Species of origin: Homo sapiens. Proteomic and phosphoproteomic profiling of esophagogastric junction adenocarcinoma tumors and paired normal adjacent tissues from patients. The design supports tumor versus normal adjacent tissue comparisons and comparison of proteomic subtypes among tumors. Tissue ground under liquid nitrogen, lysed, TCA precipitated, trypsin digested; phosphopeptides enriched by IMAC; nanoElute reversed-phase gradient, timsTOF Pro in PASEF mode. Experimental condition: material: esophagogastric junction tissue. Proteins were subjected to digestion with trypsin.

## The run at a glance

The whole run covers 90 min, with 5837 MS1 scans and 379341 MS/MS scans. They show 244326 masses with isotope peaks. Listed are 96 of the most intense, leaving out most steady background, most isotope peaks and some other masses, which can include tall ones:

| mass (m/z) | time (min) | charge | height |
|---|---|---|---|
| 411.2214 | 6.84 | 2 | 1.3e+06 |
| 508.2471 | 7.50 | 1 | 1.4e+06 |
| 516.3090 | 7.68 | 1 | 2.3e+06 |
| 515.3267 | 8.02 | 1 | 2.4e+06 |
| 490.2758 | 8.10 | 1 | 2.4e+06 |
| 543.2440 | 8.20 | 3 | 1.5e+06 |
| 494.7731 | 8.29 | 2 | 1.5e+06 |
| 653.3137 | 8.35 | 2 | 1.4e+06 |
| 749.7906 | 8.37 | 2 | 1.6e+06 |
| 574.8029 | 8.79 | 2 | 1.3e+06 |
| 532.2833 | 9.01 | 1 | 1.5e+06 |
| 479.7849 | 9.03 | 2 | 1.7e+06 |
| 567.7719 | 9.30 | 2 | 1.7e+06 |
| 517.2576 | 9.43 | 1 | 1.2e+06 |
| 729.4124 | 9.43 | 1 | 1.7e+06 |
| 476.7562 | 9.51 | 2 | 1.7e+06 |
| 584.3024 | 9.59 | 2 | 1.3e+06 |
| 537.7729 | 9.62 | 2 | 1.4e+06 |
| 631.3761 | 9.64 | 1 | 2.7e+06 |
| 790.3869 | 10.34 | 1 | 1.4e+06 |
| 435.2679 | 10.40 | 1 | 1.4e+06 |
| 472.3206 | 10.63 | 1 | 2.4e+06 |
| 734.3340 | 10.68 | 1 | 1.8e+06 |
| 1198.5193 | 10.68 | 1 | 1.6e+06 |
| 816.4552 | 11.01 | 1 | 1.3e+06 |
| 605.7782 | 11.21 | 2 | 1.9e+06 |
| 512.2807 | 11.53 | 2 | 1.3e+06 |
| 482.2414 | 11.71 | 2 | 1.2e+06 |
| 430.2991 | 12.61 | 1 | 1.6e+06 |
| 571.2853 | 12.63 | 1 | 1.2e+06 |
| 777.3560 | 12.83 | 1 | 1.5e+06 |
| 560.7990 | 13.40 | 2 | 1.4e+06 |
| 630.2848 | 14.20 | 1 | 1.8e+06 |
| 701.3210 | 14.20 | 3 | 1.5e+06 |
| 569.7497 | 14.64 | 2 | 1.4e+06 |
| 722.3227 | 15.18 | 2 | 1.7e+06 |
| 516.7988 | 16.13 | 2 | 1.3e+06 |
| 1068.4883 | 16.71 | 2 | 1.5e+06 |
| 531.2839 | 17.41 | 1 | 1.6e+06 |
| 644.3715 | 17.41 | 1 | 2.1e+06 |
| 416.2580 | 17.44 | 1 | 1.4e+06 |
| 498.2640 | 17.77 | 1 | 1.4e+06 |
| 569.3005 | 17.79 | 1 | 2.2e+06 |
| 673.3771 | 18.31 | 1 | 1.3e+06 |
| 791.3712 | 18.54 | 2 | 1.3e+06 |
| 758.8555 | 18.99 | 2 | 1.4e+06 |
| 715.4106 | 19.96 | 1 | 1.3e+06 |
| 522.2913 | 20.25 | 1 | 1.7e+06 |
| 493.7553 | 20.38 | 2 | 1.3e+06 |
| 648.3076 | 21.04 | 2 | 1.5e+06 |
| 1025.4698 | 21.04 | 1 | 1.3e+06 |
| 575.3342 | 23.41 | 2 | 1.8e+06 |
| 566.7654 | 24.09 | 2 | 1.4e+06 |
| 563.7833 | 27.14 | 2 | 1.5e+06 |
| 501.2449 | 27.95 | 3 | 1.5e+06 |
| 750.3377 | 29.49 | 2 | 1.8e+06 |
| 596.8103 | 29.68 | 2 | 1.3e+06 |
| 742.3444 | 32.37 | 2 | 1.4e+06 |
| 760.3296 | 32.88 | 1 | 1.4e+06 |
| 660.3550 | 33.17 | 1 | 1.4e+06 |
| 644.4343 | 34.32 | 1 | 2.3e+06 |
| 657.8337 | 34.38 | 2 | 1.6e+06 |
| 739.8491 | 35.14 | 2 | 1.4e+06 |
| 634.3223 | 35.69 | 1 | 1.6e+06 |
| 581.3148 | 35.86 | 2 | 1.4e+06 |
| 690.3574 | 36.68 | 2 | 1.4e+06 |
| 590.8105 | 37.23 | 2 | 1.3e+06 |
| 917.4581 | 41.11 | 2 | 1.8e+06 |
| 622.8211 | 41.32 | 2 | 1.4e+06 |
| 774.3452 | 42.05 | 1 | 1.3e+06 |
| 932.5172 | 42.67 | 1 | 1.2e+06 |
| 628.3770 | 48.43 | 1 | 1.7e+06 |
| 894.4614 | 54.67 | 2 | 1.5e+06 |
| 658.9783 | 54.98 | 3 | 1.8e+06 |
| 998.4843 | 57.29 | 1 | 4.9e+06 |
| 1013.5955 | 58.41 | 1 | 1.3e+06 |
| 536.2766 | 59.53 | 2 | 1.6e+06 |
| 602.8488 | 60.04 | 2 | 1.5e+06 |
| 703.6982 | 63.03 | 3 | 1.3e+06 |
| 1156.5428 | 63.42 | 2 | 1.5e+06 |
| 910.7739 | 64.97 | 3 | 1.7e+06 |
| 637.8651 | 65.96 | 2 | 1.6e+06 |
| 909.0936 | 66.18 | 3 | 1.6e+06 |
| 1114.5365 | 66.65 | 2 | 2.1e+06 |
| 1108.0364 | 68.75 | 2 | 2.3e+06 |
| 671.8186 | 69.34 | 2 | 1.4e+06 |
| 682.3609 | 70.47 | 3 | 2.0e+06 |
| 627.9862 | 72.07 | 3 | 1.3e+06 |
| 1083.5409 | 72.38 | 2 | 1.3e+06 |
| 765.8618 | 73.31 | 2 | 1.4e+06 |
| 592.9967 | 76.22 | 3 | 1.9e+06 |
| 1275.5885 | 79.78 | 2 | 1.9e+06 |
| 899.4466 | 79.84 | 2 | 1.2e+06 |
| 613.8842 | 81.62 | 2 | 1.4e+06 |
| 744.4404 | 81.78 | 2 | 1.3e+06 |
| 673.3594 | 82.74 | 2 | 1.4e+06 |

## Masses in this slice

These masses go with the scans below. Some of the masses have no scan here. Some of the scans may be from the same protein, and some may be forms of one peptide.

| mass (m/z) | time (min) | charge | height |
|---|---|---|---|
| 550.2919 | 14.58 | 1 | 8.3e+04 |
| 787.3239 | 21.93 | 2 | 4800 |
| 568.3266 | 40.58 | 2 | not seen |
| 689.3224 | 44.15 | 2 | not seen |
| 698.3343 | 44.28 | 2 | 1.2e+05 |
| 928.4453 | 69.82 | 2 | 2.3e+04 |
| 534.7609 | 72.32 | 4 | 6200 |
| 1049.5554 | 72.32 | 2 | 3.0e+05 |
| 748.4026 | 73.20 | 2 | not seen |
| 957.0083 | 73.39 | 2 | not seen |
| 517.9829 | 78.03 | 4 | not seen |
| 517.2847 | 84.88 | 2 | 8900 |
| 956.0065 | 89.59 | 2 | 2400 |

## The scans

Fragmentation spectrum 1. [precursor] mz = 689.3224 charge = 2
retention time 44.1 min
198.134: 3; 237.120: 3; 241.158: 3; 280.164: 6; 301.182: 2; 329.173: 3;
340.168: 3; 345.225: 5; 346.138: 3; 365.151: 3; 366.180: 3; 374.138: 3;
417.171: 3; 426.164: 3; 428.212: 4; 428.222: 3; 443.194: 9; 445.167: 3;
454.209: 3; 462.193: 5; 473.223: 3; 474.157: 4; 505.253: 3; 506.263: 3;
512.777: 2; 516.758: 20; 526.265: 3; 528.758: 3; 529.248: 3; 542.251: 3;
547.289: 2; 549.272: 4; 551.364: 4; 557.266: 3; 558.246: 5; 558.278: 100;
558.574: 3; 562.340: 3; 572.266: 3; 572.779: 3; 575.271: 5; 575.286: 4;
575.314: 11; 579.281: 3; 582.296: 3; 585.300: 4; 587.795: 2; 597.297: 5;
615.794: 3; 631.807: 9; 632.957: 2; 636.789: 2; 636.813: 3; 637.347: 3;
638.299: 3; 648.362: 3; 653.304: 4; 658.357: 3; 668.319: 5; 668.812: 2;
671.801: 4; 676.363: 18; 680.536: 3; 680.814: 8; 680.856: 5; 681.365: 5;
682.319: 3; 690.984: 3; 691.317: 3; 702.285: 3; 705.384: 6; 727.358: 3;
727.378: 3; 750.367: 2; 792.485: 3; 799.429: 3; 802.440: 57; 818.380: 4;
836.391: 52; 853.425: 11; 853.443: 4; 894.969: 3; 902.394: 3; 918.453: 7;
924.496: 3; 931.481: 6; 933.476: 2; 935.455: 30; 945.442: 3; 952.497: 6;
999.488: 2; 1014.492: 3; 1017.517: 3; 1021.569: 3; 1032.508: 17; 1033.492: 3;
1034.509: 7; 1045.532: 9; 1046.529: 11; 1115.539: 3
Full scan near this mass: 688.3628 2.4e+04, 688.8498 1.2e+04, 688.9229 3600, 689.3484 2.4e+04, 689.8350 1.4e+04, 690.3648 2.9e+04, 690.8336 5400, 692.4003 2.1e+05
Rank 1: DFT[-18.0106]PVC[+57.0215]TTELGR
Match confidence: strong
Source protein: Peroxiredoxin-6 (PRDX6, P30041)
Peaks accounted for:
280.164 internal T[-18.0106]PV
345.225 y3
346.138 b3
443.194 b4
516.758 y9^2
542.251 b5
549.272 y10-H2O^2
558.278 y10^2
575.314 y5
631.807 y11^2
658.357 y6-H2O
676.363 y6
680.814 precursor-NH3^2
702.285 b6
818.380 y7-H2O
836.391 y7
918.453 y8-NH3
935.455 y8
1014.492 y9-H2O
1032.508 y9
1115.539 y10

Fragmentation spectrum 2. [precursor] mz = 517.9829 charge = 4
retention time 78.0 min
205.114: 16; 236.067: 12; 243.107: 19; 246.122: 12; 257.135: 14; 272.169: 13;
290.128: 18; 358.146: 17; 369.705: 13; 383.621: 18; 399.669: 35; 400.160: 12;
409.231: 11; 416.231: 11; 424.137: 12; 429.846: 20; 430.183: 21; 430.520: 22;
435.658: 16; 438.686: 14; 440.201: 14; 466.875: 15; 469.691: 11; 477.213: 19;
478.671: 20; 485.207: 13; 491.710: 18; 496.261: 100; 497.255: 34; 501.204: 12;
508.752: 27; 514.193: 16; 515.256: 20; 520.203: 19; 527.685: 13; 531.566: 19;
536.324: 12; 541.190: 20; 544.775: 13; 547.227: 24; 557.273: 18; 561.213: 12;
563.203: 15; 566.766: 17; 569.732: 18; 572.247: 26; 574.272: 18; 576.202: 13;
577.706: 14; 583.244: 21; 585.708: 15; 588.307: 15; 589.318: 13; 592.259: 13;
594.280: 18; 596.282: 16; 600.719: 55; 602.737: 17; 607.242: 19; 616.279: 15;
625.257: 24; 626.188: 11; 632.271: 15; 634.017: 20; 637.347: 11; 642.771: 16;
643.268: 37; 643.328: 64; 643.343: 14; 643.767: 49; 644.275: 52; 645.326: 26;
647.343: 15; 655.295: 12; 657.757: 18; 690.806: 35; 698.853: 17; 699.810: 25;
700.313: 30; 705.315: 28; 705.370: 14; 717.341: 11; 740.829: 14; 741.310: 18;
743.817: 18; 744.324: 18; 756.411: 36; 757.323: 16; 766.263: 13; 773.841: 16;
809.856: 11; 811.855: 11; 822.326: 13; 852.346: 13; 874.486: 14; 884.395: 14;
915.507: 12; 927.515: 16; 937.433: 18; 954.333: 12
Rank 1: FHDFLGDSWGILFSHPR with a calcium ion in place of two protons (+37.947 Da) (unlocalised)
Match confidence: strong
Source protein: Peroxiredoxin-6 (PRDX6, P30041)
Peaks accounted for:
257.135 a2
272.169 y2
369.705 y6-H2O^2
400.160 b3
409.231 y3
435.658 b7^2
496.261 y4
547.227 b4
557.273 y14^3
563.203 b9-H2O^2
600.719 b10^2
632.271 b16^3
643.328 y5
705.315 y12^2
717.341 b6
756.411 y6
884.395 y15-NH3^2

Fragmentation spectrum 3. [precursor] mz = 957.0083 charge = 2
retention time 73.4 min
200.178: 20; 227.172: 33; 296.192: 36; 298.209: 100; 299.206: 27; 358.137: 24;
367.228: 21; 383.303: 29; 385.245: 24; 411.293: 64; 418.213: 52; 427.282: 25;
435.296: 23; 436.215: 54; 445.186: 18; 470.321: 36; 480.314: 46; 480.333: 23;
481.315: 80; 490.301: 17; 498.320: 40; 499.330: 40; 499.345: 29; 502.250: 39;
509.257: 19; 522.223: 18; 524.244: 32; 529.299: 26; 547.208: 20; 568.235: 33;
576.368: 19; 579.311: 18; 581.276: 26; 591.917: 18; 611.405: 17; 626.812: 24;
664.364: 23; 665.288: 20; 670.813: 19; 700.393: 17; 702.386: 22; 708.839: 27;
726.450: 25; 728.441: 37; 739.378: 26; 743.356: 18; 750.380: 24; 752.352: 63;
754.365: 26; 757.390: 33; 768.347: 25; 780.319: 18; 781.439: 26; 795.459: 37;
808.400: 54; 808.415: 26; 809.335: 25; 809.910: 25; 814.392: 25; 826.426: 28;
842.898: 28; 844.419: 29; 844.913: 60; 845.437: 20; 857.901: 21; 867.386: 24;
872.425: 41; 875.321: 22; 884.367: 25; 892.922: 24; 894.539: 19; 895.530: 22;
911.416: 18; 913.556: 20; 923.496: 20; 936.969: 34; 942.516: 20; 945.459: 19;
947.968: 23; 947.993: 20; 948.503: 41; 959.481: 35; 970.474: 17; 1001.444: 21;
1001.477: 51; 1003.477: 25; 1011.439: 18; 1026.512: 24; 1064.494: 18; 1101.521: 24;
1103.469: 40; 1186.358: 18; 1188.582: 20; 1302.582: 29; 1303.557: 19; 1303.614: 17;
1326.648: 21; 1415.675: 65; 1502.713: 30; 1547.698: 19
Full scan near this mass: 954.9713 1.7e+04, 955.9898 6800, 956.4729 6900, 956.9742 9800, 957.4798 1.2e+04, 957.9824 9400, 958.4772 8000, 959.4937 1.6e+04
Rank 1: no reliable match

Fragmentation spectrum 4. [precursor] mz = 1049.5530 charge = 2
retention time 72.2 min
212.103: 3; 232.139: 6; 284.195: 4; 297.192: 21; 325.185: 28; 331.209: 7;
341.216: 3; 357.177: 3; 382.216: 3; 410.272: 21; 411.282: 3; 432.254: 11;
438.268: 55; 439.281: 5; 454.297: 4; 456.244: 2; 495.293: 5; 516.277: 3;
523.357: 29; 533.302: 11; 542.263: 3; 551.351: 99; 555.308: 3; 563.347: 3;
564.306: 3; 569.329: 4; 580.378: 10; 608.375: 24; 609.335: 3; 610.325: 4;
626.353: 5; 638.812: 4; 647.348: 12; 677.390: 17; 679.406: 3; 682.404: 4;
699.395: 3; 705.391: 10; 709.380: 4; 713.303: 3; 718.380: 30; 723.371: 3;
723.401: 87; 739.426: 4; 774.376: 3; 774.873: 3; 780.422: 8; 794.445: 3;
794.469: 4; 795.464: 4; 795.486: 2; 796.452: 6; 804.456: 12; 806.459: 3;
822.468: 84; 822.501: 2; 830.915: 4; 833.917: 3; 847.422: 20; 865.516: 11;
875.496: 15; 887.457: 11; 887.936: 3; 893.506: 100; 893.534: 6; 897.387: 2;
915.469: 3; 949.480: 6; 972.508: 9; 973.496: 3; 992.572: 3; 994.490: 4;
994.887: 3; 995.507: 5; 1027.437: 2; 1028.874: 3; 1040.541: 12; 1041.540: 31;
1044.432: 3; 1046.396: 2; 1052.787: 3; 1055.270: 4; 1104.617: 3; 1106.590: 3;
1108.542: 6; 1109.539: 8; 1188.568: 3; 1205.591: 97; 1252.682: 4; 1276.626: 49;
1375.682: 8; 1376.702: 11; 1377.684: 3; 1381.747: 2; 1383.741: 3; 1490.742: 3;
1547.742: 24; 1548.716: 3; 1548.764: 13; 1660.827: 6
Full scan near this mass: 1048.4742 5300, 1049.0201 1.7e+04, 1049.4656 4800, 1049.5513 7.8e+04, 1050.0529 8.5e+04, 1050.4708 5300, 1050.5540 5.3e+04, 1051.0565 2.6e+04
Rank 1: PGGLLLGDVAPNFEANTTVGR
Match confidence: very strong
Source protein: Peroxiredoxin-6 (PRDX6, P30041)
Peaks accounted for:
212.103 b3
232.139 y2
284.195 internal GLL
297.192 a4
325.185 b4
331.209 y3
341.216 internal GGLL
410.272 a5
432.254 y4
438.268 b5
516.277 y5-NH3
523.357 a6
533.302 y5
551.351 b6
580.378 a7
608.375 b7
638.812 y12^2
647.348 y6
705.391 b8-H2O
718.380 y7
723.401 b8
774.376 y15^2
774.873 y15^2 M+1
794.469 a9
804.456 b9-H2O
822.468 b9
830.915 y16^2
847.422 y8
865.516 a10
875.496 b10-H2O
887.457 y17^2
893.506 b10
972.508 y19^2
994.490 y9
1040.541 precursor-H2O^2
1104.617 b12
1108.542 y10
1109.539 y10 M+1
1188.568 y11-NH3
1205.591 y11
1276.626 y12
1375.682 y13
1547.742 y15
1548.764 b16-NH3
1660.827 y16

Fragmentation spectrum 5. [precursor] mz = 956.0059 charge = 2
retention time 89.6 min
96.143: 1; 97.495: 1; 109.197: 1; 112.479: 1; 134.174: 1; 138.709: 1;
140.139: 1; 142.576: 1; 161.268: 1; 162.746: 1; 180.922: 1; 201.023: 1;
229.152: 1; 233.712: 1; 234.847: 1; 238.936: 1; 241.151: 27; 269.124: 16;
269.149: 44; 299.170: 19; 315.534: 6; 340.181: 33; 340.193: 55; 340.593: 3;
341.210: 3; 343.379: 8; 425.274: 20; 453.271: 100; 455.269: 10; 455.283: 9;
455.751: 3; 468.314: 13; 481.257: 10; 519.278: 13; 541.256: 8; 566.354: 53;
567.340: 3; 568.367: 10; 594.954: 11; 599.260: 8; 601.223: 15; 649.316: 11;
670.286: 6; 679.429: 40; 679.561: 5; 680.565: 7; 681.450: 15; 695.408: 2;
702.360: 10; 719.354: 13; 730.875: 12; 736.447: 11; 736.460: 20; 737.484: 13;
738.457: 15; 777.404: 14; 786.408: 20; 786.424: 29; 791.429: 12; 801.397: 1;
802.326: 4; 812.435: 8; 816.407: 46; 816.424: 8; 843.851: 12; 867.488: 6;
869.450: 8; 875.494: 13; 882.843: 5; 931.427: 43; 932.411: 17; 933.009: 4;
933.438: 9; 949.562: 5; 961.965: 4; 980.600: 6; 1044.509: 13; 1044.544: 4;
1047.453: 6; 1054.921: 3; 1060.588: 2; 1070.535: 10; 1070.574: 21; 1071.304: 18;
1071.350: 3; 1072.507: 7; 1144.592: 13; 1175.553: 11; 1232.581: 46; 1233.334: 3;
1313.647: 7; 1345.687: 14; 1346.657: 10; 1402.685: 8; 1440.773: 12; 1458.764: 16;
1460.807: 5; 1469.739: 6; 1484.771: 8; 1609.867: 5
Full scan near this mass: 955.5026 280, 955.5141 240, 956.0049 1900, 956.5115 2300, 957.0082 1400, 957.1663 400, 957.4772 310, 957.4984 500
Rank 1: [+26.0157]-ELAILLGMLDPAEKDEK
Match confidence: strong
Source protein: Peroxiredoxin-6 (PRDX6, P30041)
Peaks accounted for:
241.151 a2
269.149 b2
340.181 b3
425.274 a4
453.271 b4
519.278 y4
566.354 b5
679.429 b6
719.354 y6
736.460 b7
777.404 y14-H2O^2
786.424 y14^2
816.407 y7
867.488 b8
931.427 y8
980.600 b9
1044.509 y9
1175.553 y10
1232.581 y11
1345.687 y12
1458.764 y13

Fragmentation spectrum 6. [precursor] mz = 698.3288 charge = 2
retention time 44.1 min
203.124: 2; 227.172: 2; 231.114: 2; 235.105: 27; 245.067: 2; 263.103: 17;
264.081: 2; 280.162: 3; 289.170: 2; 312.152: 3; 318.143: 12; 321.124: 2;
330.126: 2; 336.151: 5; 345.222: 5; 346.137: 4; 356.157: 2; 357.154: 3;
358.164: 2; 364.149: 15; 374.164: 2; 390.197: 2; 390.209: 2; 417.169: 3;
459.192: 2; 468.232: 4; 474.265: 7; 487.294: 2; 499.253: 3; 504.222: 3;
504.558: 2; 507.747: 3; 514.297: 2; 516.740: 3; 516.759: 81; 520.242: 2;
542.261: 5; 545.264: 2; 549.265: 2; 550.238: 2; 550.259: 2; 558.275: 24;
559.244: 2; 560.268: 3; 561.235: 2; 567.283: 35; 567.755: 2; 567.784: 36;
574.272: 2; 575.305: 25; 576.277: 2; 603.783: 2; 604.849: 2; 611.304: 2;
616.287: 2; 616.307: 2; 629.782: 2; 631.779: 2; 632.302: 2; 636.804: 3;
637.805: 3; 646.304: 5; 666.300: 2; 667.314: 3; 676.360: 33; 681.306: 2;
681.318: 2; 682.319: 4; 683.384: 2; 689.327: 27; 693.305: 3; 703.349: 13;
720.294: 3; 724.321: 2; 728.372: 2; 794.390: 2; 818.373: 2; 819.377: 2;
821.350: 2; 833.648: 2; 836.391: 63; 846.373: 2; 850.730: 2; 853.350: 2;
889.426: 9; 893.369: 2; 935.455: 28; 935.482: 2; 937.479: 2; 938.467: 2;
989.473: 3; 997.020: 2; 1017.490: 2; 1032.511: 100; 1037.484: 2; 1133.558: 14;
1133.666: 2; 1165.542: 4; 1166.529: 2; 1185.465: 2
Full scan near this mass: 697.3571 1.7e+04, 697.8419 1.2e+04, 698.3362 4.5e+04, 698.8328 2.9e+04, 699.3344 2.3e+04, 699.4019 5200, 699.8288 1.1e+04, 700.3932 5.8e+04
Relative to scan 1, this peptide measures about 18.01 Da heavier. Shared peaks include scan 1's y3, y6, y7, y8, y9 and y9^2. Shifted by that mass, divided by the ion's charge: scan 1's b3 to 364.149, b5 to 560.268, b6 to 720.294, y10 to 1133.558, y10^2 to 567.283.
Rank 1: DFTPVC[+57.0215]TTELGR
Match confidence: very strong
Source protein: Peroxiredoxin-6 (PRDX6, P30041)
Peaks accounted for:
235.105 a2
263.103 b2
336.151 a3
345.222 y3
346.137 b3-H2O
364.149 b3
468.232 y8^2
474.265 y4
516.759 y9^2
542.261 b5-H2O
558.275 y10-H2O^2
560.268 b5
567.283 y10^2
567.784 y10^2 M+1
632.302 y11-NH3^2
676.360 y6
689.327 precursor-H2O^2
720.294 b6
818.373 y7-H2O
821.350 b7
836.391 y7
935.455 y8
1032.511 y9
1133.558 y10

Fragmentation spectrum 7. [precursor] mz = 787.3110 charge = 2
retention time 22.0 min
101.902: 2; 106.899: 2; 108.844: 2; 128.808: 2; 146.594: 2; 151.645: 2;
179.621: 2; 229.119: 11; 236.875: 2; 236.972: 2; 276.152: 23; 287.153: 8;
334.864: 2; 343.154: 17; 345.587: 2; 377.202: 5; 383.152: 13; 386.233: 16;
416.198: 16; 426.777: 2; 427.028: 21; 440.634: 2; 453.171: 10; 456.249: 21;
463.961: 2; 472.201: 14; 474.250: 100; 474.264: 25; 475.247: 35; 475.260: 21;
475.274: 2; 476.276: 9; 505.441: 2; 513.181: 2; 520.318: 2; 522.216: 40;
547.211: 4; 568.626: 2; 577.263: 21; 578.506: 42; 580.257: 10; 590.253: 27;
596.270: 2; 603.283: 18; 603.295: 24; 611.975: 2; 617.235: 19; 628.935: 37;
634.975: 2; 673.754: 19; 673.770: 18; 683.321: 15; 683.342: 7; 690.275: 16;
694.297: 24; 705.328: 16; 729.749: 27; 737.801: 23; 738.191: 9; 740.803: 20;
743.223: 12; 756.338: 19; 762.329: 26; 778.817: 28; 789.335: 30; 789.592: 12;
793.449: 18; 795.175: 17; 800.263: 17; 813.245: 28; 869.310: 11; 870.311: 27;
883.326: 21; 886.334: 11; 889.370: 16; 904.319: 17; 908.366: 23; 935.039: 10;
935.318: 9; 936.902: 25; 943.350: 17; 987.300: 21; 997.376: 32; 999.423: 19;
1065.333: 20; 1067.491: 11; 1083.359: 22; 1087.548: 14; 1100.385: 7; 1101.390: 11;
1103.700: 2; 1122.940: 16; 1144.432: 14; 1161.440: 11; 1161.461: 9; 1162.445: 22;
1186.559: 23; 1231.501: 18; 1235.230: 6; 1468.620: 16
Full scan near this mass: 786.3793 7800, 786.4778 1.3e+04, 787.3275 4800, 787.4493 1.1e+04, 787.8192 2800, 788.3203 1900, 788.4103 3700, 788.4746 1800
Rank 1: DINAYNC[+47.9847]EEPTEK
Match confidence: strong
Source protein: Peroxiredoxin-6 (PRDX6, P30041)
Peaks accounted for:
229.119 b2
276.152 y2
377.202 y3
456.249 y4-H2O
474.250 y4
577.263 b5
603.295 y5
778.817 precursor-NH3^2
883.326 y7
997.376 y8
1083.359 b9-NH3
1100.385 b9
1231.501 y10

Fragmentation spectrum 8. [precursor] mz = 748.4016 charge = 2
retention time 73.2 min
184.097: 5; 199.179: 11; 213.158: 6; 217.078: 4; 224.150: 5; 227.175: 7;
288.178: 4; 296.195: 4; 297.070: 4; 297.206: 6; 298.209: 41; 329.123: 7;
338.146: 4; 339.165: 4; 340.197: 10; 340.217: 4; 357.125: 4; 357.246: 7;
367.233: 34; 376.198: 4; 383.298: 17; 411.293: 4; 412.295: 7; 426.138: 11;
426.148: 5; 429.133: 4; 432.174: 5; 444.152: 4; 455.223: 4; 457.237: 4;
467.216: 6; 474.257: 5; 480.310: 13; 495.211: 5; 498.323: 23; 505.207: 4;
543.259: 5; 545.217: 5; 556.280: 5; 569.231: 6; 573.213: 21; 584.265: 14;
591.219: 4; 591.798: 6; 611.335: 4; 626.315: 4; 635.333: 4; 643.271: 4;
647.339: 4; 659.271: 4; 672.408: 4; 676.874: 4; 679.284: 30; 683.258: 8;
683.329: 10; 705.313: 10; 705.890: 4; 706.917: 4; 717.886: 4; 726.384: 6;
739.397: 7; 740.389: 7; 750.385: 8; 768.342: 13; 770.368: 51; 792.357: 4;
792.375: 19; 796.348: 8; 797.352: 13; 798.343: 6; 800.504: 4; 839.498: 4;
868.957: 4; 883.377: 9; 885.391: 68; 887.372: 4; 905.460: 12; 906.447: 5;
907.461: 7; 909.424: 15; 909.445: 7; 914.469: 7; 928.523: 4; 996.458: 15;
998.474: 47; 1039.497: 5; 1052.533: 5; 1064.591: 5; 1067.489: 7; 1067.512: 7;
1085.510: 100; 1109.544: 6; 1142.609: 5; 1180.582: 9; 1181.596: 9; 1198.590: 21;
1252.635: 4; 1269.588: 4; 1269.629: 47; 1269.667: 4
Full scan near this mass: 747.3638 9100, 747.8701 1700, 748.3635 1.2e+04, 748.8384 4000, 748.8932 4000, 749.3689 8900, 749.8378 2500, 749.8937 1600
Rank 1: LIALSIDSVEDHLA
Match confidence: very strong
Source protein: Peroxiredoxin-6 (PRDX6, P30041)
Peaks accounted for:
199.179 a2
227.175 b2
298.209 b3
340.197 y3
383.298 a4
411.293 b4
455.223 y4
480.310 b5-H2O
498.323 b5
543.259 y10^2
584.265 y5
626.315 y12-H2O^2
647.339 b12^2
683.329 y6
739.397 precursor-H2O^2
770.368 y7
885.391 y8
998.474 y9
1067.512 y10-H2O
1085.510 y10
1180.582 y11-H2O
1198.590 y11
1269.629 y12

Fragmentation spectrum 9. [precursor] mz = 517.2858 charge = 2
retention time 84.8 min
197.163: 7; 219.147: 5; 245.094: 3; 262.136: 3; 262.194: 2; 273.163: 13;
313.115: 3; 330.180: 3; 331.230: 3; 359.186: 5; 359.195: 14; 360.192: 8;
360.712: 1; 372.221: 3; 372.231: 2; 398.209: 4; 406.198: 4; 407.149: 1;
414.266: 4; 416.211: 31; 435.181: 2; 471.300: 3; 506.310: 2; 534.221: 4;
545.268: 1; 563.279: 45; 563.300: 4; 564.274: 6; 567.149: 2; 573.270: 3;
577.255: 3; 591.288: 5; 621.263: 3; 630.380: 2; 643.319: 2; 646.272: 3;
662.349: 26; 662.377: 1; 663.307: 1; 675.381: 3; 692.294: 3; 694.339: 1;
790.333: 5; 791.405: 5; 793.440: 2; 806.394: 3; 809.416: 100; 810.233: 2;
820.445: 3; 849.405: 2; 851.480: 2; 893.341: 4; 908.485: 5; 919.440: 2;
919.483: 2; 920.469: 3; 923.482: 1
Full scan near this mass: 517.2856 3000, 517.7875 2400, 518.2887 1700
Rank 1: [+26.0157]-VVFVFGPDK
Match confidence: strong
Source protein: Peroxiredoxin-6 (PRDX6, P30041)
Peaks accounted for:
197.163 a2
262.136 y2
359.195 y3
372.231 b3
398.209 y4-H2O
416.211 y4
471.300 b4
545.268 y5-H2O
563.279 y5
662.349 y6
675.381 b6
791.405 y7-H2O
809.416 y7
908.485 y8

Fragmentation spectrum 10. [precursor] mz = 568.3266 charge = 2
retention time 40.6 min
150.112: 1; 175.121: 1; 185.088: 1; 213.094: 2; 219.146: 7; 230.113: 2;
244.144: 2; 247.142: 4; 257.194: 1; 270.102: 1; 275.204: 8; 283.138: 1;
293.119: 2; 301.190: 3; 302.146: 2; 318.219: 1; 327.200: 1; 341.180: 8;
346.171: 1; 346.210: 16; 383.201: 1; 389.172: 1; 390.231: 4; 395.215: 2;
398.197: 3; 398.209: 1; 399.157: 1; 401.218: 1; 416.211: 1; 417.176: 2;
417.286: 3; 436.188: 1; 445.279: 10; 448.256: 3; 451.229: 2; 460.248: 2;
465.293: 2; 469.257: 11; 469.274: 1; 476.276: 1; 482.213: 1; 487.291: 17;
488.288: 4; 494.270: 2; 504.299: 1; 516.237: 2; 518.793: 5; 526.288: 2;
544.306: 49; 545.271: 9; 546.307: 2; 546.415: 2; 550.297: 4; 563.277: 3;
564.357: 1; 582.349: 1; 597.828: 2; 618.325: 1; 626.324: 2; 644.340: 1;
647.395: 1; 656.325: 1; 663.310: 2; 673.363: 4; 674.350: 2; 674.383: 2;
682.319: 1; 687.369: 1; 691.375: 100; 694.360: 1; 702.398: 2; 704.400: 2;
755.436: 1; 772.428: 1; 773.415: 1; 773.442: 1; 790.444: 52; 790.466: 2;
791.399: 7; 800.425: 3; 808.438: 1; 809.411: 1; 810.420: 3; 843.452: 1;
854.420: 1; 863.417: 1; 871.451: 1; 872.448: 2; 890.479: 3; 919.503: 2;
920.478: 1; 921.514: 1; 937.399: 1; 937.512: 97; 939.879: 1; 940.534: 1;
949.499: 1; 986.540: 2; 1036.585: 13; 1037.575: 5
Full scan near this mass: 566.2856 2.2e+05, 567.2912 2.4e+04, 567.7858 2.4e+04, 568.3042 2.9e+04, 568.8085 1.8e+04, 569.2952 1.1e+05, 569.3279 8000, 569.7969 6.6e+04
Rank 1: VVFVFGPDKK
Match confidence: very strong
Source protein: Peroxiredoxin-6 (PRDX6, P30041)
Peaks accounted for:
247.142 internal VF
257.194 y2-H2O
275.204 y2
302.146 internal FGP
318.219 a3
341.180 internal PDK
346.210 b3
390.231 y3
401.218 internal VFGP
417.176 internal FGPD
417.286 a4
445.279 b4
451.229 internal FVFG
460.248 y8-H2O^2
469.257 y8^2
469.274 y4-H2O
487.291 y4
518.793 y9^2
526.288 y5-H2O
544.306 y5
673.363 y6-H2O
674.350 y6-NH3
691.375 y6
772.428 y7-H2O
773.415 y7-NH3
790.444 y7
919.503 y8-H2O
920.478 y8-NH3
937.512 y8
1036.585 y9

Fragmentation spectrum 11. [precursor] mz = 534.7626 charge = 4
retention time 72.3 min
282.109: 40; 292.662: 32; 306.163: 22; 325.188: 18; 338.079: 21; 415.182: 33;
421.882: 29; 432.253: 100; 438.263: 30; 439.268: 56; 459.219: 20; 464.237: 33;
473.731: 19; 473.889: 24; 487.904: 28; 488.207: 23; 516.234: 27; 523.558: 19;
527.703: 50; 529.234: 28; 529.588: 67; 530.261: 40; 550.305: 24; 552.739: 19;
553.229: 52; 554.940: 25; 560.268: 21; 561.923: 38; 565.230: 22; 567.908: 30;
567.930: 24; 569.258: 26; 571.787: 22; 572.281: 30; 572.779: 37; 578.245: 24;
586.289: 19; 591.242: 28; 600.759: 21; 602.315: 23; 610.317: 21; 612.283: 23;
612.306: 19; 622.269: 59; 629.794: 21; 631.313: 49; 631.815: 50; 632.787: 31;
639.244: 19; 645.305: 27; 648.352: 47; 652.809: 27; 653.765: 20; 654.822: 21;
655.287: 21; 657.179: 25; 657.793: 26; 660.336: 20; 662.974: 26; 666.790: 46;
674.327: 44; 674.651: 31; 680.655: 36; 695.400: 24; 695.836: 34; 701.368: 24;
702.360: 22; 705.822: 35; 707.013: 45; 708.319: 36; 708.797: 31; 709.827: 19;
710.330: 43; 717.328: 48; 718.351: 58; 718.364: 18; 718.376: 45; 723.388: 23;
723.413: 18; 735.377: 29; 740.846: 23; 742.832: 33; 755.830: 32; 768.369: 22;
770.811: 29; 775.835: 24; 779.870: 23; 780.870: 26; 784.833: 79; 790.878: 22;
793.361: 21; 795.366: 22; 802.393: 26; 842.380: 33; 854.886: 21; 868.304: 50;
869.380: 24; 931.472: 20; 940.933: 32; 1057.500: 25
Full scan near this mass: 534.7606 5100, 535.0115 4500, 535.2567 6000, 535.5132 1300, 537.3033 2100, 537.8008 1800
Rank 1: none found

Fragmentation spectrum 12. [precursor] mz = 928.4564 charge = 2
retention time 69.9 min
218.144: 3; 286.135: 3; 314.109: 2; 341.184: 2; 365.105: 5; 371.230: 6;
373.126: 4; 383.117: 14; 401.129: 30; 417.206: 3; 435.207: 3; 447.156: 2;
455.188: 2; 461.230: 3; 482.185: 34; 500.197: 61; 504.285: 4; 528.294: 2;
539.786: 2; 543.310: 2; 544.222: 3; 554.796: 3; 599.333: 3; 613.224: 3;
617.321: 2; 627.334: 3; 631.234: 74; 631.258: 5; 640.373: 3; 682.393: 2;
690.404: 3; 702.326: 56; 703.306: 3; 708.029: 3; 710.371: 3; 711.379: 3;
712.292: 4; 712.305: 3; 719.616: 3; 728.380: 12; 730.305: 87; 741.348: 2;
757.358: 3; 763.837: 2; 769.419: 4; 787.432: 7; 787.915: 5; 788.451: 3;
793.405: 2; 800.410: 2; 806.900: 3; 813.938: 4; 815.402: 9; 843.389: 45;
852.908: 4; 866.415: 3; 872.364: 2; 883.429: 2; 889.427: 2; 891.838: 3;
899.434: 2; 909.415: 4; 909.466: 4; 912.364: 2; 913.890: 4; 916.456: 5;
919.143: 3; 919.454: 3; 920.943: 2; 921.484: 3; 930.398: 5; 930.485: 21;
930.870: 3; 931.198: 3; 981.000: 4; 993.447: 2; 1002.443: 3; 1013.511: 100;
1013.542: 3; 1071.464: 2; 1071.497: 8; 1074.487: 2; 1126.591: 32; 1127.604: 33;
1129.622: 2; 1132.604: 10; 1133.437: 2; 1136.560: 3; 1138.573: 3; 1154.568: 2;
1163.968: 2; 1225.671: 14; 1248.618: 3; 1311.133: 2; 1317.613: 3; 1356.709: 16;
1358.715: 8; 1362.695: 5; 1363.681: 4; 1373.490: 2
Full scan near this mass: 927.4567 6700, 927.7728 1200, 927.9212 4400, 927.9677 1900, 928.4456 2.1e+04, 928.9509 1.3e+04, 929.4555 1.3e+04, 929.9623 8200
Rank 1: [+26.0157]-DGDSVMVLPTIPEEEAK
Match confidence: strong
Source protein: Peroxiredoxin-6 (PRDX6, P30041)
Peaks accounted for:
383.117 b4-H2O
401.129 b4
482.185 b5-H2O
500.197 b5
554.796 y10-H2O^2
613.224 b6-H2O
631.234 b6
702.326 y6
712.292 b7-H2O
728.380 y13^2
730.305 b7
815.402 y7
843.389 b8
899.434 y8-NH3
916.456 y8
919.454 precursor-H2O^2
1013.511 y9
1126.591 y10
1127.604 y10 M+1
1136.560 b11-H2O
1154.568 b11
1225.671 y11
1356.709 y12

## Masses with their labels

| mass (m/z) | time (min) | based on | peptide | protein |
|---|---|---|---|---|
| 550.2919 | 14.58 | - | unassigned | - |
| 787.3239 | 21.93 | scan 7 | DINAYNC[+47.9847]EEPTEK | PRDX6 |
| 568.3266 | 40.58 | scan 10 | VVFVFGPDKK | PRDX6 |
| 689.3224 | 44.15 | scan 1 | DFT[-18.0106]PVC[+57.0215]TTELGR | PRDX6 |
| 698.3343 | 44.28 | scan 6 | DFTPVC[+57.0215]TTELGR | PRDX6 |
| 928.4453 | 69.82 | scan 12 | [+26.0157]-DGDSVMVLPTIPEEEAK | PRDX6 |
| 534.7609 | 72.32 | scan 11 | unassigned | - |
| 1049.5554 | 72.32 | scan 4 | PGGLLLGDVAPNFEANTTVGR | PRDX6 |
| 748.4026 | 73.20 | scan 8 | LIALSIDSVEDHLA | PRDX6 |
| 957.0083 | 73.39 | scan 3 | unassigned | - |
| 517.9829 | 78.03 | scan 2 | FHDFLGDSWGILFSHPR, carrying a calcium ion in place of two protons (+37.947 Da) at an undetermined site | PRDX6 |
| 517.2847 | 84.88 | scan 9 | [+26.0157]-VVFVFGPDK | PRDX6 |
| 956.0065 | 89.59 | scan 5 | [+26.0157]-ELAILLGMLDPAEKDEK | PRDX6 |

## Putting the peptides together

- Scans 1, 2, 4, 5, 6, 7, 8, 9, 10 and 12: 9 peptides of Peroxiredoxin-6 (PRDX6, P30041). These scans cover residues 2-22, 25-53, 68-81, 85-97, 109-125, 133-142 and 183-199 of its 224 residues.